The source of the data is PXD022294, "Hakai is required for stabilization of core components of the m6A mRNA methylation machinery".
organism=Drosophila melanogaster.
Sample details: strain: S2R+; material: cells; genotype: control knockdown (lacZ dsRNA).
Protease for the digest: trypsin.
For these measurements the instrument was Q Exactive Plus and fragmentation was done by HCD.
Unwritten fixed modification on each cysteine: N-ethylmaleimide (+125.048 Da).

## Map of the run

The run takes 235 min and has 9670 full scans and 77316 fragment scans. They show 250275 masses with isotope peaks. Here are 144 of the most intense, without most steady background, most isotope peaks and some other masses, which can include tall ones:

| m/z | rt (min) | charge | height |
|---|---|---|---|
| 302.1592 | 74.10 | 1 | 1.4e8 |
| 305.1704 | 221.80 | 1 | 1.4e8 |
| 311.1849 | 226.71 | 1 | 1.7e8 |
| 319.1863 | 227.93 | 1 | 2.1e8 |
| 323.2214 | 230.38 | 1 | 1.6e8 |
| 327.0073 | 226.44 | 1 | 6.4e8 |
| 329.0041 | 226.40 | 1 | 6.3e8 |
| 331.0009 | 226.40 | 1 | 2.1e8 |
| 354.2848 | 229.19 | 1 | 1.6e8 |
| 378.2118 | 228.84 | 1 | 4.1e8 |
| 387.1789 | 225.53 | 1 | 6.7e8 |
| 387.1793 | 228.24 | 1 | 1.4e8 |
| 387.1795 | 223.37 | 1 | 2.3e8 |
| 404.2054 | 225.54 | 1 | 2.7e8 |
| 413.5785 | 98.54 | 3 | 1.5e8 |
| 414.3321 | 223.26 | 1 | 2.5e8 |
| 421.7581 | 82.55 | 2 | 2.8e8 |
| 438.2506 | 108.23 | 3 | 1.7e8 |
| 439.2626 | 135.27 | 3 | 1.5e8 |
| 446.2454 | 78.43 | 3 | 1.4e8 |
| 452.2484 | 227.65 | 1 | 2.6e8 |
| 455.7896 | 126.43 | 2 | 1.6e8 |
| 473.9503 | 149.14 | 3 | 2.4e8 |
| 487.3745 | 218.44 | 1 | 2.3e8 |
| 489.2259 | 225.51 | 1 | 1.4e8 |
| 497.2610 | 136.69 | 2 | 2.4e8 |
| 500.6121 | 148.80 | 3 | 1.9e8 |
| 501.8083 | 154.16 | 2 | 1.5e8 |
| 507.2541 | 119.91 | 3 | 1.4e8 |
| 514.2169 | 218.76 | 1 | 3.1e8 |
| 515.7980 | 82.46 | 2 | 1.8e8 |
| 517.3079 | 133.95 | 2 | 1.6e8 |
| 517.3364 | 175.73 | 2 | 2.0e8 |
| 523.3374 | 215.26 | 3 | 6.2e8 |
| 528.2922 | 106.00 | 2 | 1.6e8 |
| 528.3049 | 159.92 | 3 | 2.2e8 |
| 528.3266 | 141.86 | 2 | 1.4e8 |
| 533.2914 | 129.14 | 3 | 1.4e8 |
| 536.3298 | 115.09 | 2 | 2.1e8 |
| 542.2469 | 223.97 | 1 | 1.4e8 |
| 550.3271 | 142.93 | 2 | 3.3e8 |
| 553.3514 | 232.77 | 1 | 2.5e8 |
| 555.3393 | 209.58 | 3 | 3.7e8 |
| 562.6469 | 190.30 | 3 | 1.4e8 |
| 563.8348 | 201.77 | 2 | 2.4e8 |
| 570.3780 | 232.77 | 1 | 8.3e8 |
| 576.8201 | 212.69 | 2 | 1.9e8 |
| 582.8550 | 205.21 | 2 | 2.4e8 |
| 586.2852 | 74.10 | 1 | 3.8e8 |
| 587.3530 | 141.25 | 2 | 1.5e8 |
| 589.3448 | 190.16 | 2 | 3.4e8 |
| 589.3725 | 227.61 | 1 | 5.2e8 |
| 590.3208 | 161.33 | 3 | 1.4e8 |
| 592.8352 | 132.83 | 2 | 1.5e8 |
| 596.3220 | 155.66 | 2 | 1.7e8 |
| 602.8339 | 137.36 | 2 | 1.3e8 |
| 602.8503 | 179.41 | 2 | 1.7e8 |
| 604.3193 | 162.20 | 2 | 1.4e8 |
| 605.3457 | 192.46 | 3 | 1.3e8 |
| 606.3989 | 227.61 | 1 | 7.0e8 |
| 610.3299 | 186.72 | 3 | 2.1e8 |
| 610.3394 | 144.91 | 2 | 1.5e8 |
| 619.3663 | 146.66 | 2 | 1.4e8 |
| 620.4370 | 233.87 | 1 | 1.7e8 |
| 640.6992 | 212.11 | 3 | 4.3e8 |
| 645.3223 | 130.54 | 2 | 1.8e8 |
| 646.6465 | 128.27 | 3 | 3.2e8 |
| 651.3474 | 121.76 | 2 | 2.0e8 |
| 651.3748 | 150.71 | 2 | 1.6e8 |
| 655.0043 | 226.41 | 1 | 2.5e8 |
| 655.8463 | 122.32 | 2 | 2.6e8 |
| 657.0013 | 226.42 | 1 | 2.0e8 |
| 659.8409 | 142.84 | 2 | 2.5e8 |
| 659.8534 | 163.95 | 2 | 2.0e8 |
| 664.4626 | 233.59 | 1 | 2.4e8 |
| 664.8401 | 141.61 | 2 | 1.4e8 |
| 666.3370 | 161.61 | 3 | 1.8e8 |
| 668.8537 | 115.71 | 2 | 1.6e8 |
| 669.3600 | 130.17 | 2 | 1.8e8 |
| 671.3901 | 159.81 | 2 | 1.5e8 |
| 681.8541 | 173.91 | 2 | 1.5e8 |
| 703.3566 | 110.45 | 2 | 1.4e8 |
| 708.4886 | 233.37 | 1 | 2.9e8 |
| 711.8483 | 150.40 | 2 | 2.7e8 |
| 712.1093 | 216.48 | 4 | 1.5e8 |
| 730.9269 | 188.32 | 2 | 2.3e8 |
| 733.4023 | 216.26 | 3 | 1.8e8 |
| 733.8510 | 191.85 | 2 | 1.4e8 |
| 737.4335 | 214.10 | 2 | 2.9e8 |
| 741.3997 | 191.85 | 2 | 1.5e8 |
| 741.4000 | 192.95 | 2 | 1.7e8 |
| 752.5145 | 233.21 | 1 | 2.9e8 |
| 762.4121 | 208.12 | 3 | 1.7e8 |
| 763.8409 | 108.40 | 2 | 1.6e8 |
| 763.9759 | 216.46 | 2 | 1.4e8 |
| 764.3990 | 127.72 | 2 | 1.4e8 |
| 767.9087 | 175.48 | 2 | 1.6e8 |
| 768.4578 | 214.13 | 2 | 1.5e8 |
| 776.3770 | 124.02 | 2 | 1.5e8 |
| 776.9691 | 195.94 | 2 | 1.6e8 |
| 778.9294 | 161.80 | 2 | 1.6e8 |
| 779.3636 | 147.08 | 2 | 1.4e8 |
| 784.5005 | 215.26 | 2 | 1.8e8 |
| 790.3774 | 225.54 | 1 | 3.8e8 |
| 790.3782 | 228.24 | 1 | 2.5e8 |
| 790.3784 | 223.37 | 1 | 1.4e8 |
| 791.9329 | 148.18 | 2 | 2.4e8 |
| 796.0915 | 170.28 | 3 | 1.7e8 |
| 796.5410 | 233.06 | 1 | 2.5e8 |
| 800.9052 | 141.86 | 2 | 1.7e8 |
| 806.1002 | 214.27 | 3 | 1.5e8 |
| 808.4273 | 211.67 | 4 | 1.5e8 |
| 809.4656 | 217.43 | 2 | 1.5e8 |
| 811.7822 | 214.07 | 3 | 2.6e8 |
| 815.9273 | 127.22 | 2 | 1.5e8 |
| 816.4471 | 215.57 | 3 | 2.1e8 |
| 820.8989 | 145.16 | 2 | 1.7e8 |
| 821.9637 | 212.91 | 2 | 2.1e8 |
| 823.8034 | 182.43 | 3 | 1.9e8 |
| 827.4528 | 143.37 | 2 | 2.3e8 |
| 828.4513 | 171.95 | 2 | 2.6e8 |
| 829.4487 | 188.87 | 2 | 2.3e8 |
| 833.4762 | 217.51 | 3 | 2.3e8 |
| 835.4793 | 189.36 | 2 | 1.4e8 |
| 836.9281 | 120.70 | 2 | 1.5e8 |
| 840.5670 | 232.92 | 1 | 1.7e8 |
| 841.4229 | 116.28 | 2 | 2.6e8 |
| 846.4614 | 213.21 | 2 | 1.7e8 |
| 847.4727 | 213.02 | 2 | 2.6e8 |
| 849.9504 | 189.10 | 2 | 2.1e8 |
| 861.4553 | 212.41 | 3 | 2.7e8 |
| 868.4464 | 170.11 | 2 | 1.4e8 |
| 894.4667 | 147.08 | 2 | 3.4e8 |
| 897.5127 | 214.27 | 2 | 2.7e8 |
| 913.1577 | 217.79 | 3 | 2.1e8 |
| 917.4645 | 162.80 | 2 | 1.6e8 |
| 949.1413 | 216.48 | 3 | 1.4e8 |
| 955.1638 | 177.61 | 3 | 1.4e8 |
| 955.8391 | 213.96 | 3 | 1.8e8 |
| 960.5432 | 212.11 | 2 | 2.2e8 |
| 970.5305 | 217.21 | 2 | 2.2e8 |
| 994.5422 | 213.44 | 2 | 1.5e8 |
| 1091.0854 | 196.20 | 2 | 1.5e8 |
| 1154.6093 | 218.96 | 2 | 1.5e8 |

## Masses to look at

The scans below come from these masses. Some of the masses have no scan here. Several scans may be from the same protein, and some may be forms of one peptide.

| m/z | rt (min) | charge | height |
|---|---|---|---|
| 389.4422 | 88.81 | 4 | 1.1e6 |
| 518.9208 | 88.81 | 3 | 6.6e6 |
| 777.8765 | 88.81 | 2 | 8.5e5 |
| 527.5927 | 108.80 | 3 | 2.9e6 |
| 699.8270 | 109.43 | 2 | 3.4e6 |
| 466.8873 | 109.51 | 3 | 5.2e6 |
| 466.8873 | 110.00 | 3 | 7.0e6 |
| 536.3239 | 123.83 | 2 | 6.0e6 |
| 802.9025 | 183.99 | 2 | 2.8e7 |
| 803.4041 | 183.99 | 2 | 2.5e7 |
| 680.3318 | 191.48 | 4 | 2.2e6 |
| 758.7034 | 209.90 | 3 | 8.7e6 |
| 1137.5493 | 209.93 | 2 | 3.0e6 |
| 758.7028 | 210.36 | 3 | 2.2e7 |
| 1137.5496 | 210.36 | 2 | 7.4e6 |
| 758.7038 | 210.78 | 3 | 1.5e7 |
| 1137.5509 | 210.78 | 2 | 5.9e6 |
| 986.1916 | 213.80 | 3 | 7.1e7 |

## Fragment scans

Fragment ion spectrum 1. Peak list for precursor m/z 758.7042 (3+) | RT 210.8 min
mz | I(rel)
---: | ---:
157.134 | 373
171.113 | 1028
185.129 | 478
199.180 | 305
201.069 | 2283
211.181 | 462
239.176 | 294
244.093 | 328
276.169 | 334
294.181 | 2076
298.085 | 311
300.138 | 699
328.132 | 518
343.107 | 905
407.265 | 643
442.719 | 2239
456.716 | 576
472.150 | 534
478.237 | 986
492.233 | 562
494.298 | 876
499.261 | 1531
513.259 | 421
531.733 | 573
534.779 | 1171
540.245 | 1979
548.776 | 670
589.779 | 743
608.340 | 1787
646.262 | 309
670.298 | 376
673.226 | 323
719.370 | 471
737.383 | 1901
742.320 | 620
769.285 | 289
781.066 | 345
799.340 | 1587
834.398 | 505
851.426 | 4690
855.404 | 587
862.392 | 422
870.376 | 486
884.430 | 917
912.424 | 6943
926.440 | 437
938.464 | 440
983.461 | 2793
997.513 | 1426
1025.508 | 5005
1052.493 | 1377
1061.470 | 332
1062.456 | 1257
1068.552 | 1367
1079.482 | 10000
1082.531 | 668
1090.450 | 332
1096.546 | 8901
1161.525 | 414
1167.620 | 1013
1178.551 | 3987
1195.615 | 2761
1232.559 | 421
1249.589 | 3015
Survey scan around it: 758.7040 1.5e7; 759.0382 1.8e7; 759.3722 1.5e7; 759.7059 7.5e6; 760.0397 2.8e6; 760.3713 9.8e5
Likeliest peptide: GLCDRELIAVCNENSLFK
P(correct): 99%
Other candidates: nothing close
Source protein: Clathrin heavy chain (Chc, P29742)
Fragment ions: 157.134: int IA-CO, 171.113: b2, 185.129: int IA, 244.093: int NE, 276.169: y2-H2O, 294.181: y2, 300.138: int VC-CO, 328.132: int VC, 343.107: int CN, 407.265: y3, 456.716: b7^2, 472.150: int CNE, 494.298: y4, 513.259: b8^2, 531.733: y8-NH3^2, 540.245: y8^2, 548.776: b9^2, 589.779: y9^2, 608.340: y5, 670.298: b5, 719.370: y6-H2O, 737.383: y6, 799.340: b6, 834.398: y7-NH3, 851.426: y7, 884.430: a7, 912.424: b7, 938.464: y15^2, 997.513: a8, 1025.508: b8, 1052.493: y16^2, 1061.470: y8-H2O, 1062.456: y8-NH3, 1068.552: a9, 1079.482: y8, 1096.546: b9, 1161.525: y9-NH3, 1167.620: a10, 1178.551: y9, 1195.615: b10, 1232.559: y10-NH3, 1249.589: y10

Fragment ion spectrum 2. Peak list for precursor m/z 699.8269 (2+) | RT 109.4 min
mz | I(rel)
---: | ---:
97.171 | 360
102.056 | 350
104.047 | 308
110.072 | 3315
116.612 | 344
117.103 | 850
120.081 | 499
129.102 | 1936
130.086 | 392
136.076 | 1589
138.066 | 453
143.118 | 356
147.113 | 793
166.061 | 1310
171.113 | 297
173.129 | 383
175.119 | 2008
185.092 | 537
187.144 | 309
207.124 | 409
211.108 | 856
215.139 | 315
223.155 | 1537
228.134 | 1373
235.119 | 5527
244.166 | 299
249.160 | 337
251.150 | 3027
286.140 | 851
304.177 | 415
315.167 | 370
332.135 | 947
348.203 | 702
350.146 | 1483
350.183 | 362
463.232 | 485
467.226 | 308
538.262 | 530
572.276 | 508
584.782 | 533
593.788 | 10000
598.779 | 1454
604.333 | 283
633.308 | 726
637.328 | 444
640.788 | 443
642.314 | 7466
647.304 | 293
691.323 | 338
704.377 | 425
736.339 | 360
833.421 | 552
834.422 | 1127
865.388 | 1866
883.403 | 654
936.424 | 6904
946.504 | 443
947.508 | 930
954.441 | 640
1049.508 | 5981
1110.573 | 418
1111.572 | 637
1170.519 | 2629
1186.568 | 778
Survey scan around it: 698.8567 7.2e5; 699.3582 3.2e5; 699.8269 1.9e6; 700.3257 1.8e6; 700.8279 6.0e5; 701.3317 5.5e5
Likeliest peptide: DPHLACVAYER
P(correct): 99%
Other candidates: nothing close
Source protein: Clathrin heavy chain (Chc, P29742)
Fragment ions: 102.056: imm(E), 110.072: imm(H), 136.076: imm(Y), 143.118: int VA-CO, 171.113: int VA, 175.119: y1, 185.092: a2, 207.124: int PH-CO, 223.155: int HL-CO, 235.119: int PH, 251.150: int HL, 332.135: b3-H2O, 348.203: int PHL, 350.146: b3, 463.232: b4, 467.226: y3, 538.262: y4, 584.782: y9-H2O^2, 593.788: y9^2, 633.308: y10-H2O^2, 637.328: y5, 642.314: y10^2, 865.388: y6, 936.424: y7, 1049.508: y8, 1186.568: y9

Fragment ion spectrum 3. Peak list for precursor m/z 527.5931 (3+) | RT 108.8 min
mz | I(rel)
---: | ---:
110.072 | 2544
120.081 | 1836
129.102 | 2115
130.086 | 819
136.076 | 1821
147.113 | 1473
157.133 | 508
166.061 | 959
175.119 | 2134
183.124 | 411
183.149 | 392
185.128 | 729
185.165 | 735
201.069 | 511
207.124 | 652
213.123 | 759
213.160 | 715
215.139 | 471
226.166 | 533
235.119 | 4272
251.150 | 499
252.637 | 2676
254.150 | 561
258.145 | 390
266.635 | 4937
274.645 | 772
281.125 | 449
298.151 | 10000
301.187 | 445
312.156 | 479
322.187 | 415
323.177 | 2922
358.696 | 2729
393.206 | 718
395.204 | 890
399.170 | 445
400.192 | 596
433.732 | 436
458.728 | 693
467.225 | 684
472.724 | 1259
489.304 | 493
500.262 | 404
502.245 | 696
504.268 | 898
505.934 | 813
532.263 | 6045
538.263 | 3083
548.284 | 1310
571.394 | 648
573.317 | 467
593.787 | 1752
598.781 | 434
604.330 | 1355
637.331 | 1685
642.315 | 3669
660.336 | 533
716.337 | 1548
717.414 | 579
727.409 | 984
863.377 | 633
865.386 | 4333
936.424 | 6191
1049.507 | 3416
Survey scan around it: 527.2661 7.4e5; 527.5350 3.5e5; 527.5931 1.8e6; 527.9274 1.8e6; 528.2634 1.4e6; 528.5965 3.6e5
Against scan 2, this peptide measures about 182.12 Da heavier. Recurring here: scan 2's y3, y4, y5, y6, y7, y8, y9^2 and y10^2. Moved by the same mass: that scan's b3 to 532.263 (b4 here).
Likeliest peptide: (+26.02)-RDPHLACVAYER
P(correct): 85%
Other candidates: nothing close
Source protein: Clathrin heavy chain (Chc, P29742)
Fragment ions: 110.072: imm(H), 136.076: imm(Y), 157.133: int LA-CO, 175.119: y1, 183.124: b1, 185.128: int LA, 207.124: int PH-CO, 235.119: int PH, 251.150: int HL, 266.635: b4^2, 281.125: b2-NH3, 298.151: b2, 322.187: int HLA, 323.177: b5^2, 358.696: b6^2, 395.204: b3, 399.170: int ACV, 467.225: y3, 472.724: b7^2, 504.268: a4, 532.263: b4, 538.263: y4, 593.787: y9^2, 637.331: y5, 642.315: y10^2, 865.386: y6, 936.424: y7, 1049.507: y8

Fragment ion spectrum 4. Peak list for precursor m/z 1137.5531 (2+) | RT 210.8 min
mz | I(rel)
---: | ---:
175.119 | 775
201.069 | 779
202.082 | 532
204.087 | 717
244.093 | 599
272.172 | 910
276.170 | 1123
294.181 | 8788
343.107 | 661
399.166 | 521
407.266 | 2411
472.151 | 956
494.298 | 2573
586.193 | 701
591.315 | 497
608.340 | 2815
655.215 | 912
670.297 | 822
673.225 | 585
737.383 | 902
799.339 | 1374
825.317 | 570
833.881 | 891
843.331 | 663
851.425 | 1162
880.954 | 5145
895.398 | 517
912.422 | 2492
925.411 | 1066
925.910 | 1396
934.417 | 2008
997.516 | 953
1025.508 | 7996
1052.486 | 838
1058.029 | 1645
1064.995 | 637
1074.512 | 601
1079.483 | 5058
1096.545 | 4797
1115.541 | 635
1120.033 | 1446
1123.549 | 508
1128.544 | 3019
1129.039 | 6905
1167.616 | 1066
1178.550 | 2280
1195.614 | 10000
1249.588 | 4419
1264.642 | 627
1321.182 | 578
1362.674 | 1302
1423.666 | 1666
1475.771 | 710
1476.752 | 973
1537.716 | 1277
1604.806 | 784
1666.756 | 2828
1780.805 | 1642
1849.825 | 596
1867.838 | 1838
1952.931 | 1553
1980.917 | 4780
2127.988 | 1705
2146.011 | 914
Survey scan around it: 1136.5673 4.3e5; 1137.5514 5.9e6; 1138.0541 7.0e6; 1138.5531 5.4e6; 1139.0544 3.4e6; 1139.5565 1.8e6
Same neutral mass as scan 1, in a different charge state and at about the same time. Recurring here: scan 1's y4, y5, y6, y7, y8, y9, y10 and y16^2.
Likeliest peptide: GLCDRELIAVCNENSLFK
P(correct): 99%
Other candidates: nothing close
Source protein: Clathrin heavy chain (Chc, P29742)
Fragment ions: 202.082: int NS, 244.093: int NE, 276.170: y2-H2O, 294.181: y2, 343.107: int CN, 399.166: b3, 407.266: y3, 472.151: int CNE, 494.298: y4, 586.193: int CNEN, 591.315: y5-NH3, 608.340: y5, 670.297: b5, 737.383: y6, 799.339: b6, 833.881: b13^2, 851.425: y7, 880.954: y14^2, 895.398: b7-NH3, 912.422: b7, 925.411: b15-H2O^2, 925.910: b15-NH3^2, 934.417: b15^2, 997.516: a8, 1025.508: b8, 1052.486: y16^2, 1079.483: y8, 1096.545: b9, 1128.544: precursor-H2O^2, 1129.039: precursor-NH3^2, 1167.616: a10, 1178.550: y9, 1195.614: b10, 1249.588: y10, 1362.674: y11, 1423.666: b11, 1537.716: b12, 1604.806: y13, 1666.756: b13, 1780.805: b14, 1849.825: b15-H2O, 1867.838: b15, 1952.931: a16, 1980.917: b16, 2127.988: b17

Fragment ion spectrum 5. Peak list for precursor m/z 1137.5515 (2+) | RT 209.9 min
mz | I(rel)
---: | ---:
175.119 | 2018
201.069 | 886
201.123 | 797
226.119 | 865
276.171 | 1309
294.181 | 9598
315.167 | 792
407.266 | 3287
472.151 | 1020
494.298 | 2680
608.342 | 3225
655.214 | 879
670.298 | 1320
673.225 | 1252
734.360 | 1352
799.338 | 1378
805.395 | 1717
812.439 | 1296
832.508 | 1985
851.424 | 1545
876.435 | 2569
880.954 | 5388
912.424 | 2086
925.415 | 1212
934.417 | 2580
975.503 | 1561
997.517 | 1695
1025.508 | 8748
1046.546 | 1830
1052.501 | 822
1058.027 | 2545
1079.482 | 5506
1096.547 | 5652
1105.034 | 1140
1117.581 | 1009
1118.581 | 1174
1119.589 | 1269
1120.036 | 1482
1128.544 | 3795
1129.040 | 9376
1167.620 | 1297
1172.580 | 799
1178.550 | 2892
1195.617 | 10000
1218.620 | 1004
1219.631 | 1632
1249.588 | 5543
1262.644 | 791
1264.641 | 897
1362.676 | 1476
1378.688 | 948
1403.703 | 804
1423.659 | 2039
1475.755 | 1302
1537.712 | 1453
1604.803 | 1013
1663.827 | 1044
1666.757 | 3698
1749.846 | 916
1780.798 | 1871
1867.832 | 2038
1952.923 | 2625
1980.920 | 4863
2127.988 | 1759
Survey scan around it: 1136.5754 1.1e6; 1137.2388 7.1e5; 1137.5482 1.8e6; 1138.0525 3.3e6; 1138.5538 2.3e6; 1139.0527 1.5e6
The same neutral mass as scan 1, in a different charge state. The peaks in common include scan 1's y3, y4, y5, y7, y8, y9, y10 and y16^2.
Likeliest peptide: GLCDRELIAVCNENSLFK
P(correct): 99%
Other candidates: nothing close
Source protein: Clathrin heavy chain (Chc, P29742)
Fragment ions: 201.123: int SL, 276.171: y2-H2O, 294.181: y2, 315.167: int NSL, 407.266: y3, 472.151: int CNE, 494.298: y4, 608.342: y5, 670.298: b5, 799.338: b6, 851.424: y7, 880.954: y14^2, 912.424: b7, 925.415: b15-H2O^2, 934.417: b15^2, 997.517: a8, 1025.508: b8, 1052.501: y16^2, 1079.482: y8, 1096.547: b9, 1128.544: precursor-H2O^2, 1129.040: precursor-NH3^2, 1167.620: a10, 1178.550: y9, 1195.617: b10, 1249.588: y10, 1362.676: y11, 1423.659: b11, 1475.755: y12, 1537.712: b12, 1604.803: y13, 1666.757: b13, 1780.798: b14, 1867.832: b15, 1952.923: a16, 1980.920: b16, 2127.988: b17

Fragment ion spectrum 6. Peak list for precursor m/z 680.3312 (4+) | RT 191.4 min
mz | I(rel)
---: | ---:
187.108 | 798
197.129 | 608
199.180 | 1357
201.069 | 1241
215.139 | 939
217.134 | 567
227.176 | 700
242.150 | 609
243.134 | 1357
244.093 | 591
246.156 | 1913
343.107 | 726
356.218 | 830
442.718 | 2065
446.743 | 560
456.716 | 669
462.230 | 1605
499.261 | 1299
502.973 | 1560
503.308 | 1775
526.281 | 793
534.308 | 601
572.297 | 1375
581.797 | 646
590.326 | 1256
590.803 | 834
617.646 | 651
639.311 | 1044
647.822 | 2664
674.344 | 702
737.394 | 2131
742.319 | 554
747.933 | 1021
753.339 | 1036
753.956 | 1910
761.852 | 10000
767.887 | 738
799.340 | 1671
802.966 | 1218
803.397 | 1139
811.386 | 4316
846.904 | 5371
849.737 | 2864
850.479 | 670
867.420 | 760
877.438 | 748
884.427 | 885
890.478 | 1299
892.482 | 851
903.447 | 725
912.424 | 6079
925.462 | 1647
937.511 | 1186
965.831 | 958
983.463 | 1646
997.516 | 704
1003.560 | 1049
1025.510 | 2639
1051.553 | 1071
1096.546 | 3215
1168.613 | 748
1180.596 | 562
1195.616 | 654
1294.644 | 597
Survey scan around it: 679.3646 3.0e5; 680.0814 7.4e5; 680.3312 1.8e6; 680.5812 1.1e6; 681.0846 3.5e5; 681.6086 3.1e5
Likeliest peptide: GLCDRELIAVCNENSLFKSEAR selected as M+1
P(correct): 99%
Other candidates: nothing close
Source protein: Clathrin heavy chain (Chc, P29742)
Fragment ions: 199.180: int LI-CO, 215.139: int EL-CO, 227.176: int LI, 243.134: int EL, 244.093: int NE, 246.156: y2, 343.107: int CN, 356.218: int ELI, 456.716: b7^2, 462.230: y4, 526.281: y9^2, 581.797: y10-H2O^2, 590.326: y5, 590.803: y10^2, 639.311: y11-NH3^2, 647.822: y11^2, 737.394: y6, 753.339: y12-NH3^2, 761.852: y12^2, 799.340: b6, 811.386: y13^2, 846.904: y14^2, 849.737: y20^3, 850.479: y7, 884.427: a7, 903.447: y15^2, 912.424: b7, 937.511: y8, 997.516: a8, 1025.510: b8, 1051.553: y9, 1096.546: b9, 1180.596: y10, 1195.616: b10, 1294.644: y11

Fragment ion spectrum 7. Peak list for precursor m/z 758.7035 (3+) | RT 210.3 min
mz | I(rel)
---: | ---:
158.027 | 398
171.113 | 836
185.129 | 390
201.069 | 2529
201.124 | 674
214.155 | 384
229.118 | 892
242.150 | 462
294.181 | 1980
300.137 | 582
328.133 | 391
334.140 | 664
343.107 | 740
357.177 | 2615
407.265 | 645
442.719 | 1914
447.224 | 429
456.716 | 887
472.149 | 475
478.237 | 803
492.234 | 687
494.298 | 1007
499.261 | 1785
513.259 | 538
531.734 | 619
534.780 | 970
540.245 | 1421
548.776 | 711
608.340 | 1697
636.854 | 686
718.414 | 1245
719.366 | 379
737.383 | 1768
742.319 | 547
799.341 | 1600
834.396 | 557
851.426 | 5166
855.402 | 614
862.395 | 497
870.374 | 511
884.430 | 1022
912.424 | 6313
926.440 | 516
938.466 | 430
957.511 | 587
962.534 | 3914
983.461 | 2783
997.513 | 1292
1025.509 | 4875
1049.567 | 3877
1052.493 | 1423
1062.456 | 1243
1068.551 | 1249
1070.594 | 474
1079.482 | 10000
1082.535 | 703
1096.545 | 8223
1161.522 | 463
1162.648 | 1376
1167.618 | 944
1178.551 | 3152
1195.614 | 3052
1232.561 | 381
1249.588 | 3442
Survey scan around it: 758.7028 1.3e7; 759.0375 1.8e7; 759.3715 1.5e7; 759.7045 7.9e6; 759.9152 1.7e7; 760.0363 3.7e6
The same neutral mass as scan 5, in a different charge state and at about the same time. The peaks in common include scan 5's y3, y4, y5, y7, y8, y9, y10 and y16^2.
Likeliest peptide: GLCDRELIAVCNENSLFK
P(correct): 99%
Other candidates: nothing close
Source protein: Clathrin heavy chain (Chc, P29742)
Fragment ions: 171.113: b2, 185.129: int IA, 201.124: int SL, 294.181: y2, 300.137: int VC-CO, 328.133: int VC, 343.107: int CN, 407.265: y3, 456.716: b7^2, 472.149: int CNE, 494.298: y4, 513.259: b8^2, 531.734: y8-NH3^2, 540.245: y8^2, 548.776: b9^2, 608.340: y5, 719.366: y6-H2O, 737.383: y6, 799.341: b6, 834.396: y7-NH3, 851.426: y7, 884.430: a7, 912.424: b7, 938.466: y15^2, 997.513: a8, 1025.509: b8, 1052.493: y16^2, 1062.456: y8-NH3, 1068.551: a9, 1079.482: y8, 1096.545: b9, 1161.522: y9-NH3, 1167.618: a10, 1178.551: y9, 1195.614: b10, 1232.561: y10-NH3, 1249.588: y10

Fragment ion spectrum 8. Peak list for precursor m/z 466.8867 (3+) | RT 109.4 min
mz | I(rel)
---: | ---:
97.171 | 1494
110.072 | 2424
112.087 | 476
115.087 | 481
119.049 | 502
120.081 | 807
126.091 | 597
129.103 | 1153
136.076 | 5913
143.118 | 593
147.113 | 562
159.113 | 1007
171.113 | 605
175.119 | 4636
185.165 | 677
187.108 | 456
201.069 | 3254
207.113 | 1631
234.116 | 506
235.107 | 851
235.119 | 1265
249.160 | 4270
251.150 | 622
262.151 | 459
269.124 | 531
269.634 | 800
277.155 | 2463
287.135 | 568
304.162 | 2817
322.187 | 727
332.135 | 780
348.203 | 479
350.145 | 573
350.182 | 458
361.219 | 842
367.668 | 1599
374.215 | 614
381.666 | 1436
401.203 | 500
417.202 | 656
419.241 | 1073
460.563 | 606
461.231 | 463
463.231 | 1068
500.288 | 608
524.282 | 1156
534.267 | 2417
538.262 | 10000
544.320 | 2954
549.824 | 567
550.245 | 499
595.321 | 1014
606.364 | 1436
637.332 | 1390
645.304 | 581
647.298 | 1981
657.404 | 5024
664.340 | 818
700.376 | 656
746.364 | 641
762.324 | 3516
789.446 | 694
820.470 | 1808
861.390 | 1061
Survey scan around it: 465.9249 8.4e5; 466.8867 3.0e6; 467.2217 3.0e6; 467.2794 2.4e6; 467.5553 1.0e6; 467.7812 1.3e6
Same neutral mass as scan 2, at another charge and at about the same time. Recurring here: scan 2's b3, b4, y1, y4 and y5.
Likeliest peptide: DPHLACVAYER
P(correct): 99%
Other candidates: nothing close
Source protein: Clathrin heavy chain (Chc, P29742)
Fragment ions: 110.072: imm(H), 112.087: imm(R-NH3), 136.076: imm(Y), 143.118: int VA-CO, 171.113: int VA, 175.119: y1, 207.113: int AY-CO, 234.116: y3^2, 235.107: int AY, 235.119: int PH, 251.150: int HL, 269.634: y4^2, 287.135: y2-NH3, 304.162: y2, 322.187: int HLA, 332.135: b3-H2O, 348.203: int PHL, 350.145: b3, 381.666: b6^2, 419.241: int PHLA, 463.231: b4, 534.267: b5, 538.262: y4, 550.245: int HLAC, 637.332: y5, 647.298: int PHLAC, 746.364: int PHLACV, 762.324: b6, 861.390: b7

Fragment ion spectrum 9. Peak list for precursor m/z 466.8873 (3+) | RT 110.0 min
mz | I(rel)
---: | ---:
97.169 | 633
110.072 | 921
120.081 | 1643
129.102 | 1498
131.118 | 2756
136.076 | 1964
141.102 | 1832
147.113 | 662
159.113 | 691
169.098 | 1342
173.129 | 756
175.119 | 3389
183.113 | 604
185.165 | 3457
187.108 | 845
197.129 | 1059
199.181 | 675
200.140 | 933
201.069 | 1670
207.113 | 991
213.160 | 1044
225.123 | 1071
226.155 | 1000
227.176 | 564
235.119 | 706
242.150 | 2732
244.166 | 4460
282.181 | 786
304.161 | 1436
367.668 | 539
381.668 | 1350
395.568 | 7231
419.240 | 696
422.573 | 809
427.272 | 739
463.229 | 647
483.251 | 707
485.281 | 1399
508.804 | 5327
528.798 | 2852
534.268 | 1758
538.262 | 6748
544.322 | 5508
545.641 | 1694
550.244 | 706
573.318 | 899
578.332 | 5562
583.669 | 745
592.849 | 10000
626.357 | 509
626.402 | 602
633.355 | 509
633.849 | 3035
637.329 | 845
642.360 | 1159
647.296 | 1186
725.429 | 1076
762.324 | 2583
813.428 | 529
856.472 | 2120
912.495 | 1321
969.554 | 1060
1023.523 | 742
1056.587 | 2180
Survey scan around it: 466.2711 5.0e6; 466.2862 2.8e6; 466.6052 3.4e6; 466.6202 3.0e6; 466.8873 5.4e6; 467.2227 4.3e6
The same neutral mass as scan 2, at another charge. The peaks in common include scan 2's b4, y1, y4 and y5.
Likeliest peptide: DPHLACVAYER
P(correct): 99%
Other candidates: nothing close
Source protein: Clathrin heavy chain (Chc, P29742)
Fragment ions: 110.072: imm(H), 136.076: imm(Y), 175.119: y1, 304.161: y2, 381.668: b6^2, 463.229: b4, 534.268: b5, 538.262: y4, 637.329: y5, 762.324: b6
Probably mixed in: IQVSIMVRPEPK (3+), giving 147.113: y1, 242.150: b2, 244.166: y2, 725.429: y6, 856.472: y7, 969.554: y8, 1056.587: y9

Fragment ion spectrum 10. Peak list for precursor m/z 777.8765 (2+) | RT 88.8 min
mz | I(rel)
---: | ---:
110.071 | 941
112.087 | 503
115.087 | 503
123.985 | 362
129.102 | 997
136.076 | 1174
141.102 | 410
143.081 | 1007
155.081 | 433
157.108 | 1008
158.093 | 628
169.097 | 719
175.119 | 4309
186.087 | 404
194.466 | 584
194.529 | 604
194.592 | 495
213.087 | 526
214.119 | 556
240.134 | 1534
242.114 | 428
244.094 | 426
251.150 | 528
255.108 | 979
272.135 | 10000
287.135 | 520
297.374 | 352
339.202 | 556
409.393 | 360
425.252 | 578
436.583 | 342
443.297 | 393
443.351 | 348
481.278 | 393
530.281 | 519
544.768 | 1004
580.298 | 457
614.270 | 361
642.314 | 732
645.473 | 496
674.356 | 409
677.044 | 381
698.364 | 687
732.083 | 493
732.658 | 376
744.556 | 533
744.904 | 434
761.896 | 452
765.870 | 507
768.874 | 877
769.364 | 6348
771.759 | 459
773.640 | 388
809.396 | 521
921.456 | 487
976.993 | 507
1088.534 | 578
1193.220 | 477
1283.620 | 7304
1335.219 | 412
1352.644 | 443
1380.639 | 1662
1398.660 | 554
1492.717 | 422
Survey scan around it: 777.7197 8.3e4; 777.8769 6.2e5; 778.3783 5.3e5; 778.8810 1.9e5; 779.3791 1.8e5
Compared with scan 3, the neutral mass is about 26.02 Da lighter. Shared peaks include that scan's y1 and y10^2. Moved by the same mass: that scan's b2 to 272.135.
Likeliest peptide: RDPHLACVAYER
P(correct): 90%
Other candidates: nothing close
Source protein: Clathrin heavy chain (Chc, P29742)
Fragment ions: 110.071: imm(H), 112.087: imm(R-NH3), 136.076: imm(Y), 157.108: y1-H2O, 158.093: y1-NH3, 175.119: y1, 213.087: int DP, 251.150: int HL, 255.108: b2-NH3, 272.135: b2, 287.135: y2-NH3, 544.768: b9^2, 642.314: y10^2, 768.874: precursor-H2O^2, 769.364: precursor-NH3^2, 1088.534: b9, 1283.620: y10, 1352.644: a11, 1380.639: b11, 1398.660: y11

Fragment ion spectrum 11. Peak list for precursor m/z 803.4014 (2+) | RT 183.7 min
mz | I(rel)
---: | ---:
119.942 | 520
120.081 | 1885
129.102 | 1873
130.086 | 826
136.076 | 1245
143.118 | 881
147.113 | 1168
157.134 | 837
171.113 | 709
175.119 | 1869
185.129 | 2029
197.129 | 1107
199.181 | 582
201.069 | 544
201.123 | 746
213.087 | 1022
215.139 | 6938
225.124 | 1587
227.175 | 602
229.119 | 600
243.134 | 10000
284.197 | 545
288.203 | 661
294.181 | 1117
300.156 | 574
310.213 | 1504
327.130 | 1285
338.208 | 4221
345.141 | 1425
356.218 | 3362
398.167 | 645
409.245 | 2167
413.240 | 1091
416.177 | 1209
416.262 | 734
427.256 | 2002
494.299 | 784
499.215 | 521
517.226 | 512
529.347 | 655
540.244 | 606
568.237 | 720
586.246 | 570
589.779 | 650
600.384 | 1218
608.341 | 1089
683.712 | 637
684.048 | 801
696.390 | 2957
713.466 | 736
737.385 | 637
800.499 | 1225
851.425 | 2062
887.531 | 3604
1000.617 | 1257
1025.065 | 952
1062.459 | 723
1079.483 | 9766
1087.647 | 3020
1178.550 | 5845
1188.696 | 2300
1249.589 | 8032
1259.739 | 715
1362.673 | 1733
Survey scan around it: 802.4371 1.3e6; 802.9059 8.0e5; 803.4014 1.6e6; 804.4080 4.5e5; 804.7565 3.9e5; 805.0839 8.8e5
Likeliest peptide: ELIAVCNENSLFK selected as M+1
P(correct): 99%
Other candidates: nothing close
Source protein: Clathrin heavy chain (Chc, P29742)
Fragment ions: 120.081: imm(F), 129.102: y1-H2O, 130.086: y1-NH3, 143.118: int AV-CO, 147.113: y1, 157.134: int IA-CO, 171.113: int AV, 185.129: int IA, 199.181: int LI-CO, 201.123: int SL, 215.139: a2, 225.124: b2-H2O, 227.175: int LI, 243.134: b2, 284.197: int IAV, 294.181: y2, 338.208: b3-H2O, 356.218: b3, 409.245: b4-H2O, 427.256: b4, 494.299: y4, 540.244: y8^2, 589.779: y9^2, 608.341: y5, 737.385: y6, 851.425: y7, 1062.459: y8-NH3, 1079.483: y8, 1178.550: y9, 1249.589: y10, 1362.673: y11

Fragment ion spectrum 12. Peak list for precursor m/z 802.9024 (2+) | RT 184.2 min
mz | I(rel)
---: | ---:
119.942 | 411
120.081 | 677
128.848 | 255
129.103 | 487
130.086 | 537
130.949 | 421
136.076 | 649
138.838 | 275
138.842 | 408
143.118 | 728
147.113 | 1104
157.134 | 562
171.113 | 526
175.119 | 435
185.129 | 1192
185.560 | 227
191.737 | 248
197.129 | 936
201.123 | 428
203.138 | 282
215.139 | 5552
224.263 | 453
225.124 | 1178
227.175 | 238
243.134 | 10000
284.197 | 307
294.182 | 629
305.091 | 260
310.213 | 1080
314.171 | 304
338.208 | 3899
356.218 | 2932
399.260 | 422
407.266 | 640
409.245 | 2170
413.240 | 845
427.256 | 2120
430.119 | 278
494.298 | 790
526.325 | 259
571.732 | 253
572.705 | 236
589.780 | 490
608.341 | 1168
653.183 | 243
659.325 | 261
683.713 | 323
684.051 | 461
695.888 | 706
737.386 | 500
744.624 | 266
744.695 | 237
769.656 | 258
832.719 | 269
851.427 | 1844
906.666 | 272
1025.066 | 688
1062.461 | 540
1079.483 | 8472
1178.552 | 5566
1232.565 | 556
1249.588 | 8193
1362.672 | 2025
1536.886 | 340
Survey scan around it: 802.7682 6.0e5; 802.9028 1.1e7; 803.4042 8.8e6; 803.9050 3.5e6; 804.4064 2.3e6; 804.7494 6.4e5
Relative to scan 5, the neutral mass is about 669.30 Da lighter. The peaks in common include scan 5's y3, y4, y5, y7, y8, y9, y10 and y11. Shifted by that mass: that scan's b8 to 356.218 (b3 here), b9 to 427.256 (b4 here), b10 to 526.325 (b5 here).
Likeliest peptide: ELIAVCNENSLFK
P(correct): 99%
Other candidates: nothing close
Source protein: Clathrin heavy chain (Chc, P29742)
Fragment ions: 120.081: imm(F), 129.103: y1-H2O, 130.086: y1-NH3, 143.118: int AV-CO, 147.113: y1, 157.134: int IA-CO, 171.113: int AV, 185.129: int IA, 201.123: int SL, 215.139: a2, 225.124: b2-H2O, 227.175: int LI, 243.134: b2, 284.197: int IAV, 294.182: y2, 338.208: b3-H2O, 356.218: b3, 399.260: a4, 407.266: y3, 409.245: b4-H2O, 427.256: b4, 494.298: y4, 526.325: b5, 589.780: y9^2, 608.341: y5, 737.386: y6, 851.427: y7, 1062.461: y8-NH3, 1079.483: y8, 1178.552: y9, 1232.565: y10-NH3, 1249.588: y10, 1362.672: y11

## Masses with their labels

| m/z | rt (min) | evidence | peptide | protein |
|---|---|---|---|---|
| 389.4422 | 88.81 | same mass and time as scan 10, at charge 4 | RDPHLACVAYER | Chc |
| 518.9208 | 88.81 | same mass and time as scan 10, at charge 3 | RDPHLACVAYER | Chc |
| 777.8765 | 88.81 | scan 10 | RDPHLACVAYER | Chc |
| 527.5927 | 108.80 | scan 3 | (+26.02)-RDPHLACVAYER | Chc |
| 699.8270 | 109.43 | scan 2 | DPHLACVAYER | Chc |
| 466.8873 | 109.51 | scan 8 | DPHLACVAYER | Chc |
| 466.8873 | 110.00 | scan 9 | DPHLACVAYER | Chc |
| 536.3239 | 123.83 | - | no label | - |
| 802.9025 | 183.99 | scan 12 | ELIAVCNENSLFK | Chc |
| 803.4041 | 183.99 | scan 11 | ELIAVCNENSLFK selected as M+1 | Chc |
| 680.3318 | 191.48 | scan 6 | GLCDRELIAVCNENSLFKSEAR selected as M+1 | Chc |
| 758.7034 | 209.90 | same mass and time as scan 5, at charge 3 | GLCDRELIAVCNENSLFK | Chc |
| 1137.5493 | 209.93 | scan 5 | GLCDRELIAVCNENSLFK | Chc |
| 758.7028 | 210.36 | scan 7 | GLCDRELIAVCNENSLFK | Chc |
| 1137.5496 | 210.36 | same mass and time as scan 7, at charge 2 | GLCDRELIAVCNENSLFK | Chc |
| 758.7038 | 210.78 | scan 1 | GLCDRELIAVCNENSLFK | Chc |
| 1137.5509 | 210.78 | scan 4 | GLCDRELIAVCNENSLFK | Chc |
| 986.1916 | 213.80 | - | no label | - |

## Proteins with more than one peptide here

- Scans 1, 2, 3, 4, 5, 6, 7, 8, 9, 10, 11 and 12: 5 peptides of Clathrin heavy chain (Chc, P29742). These scans cover residues 913-946 of its 1678 residues.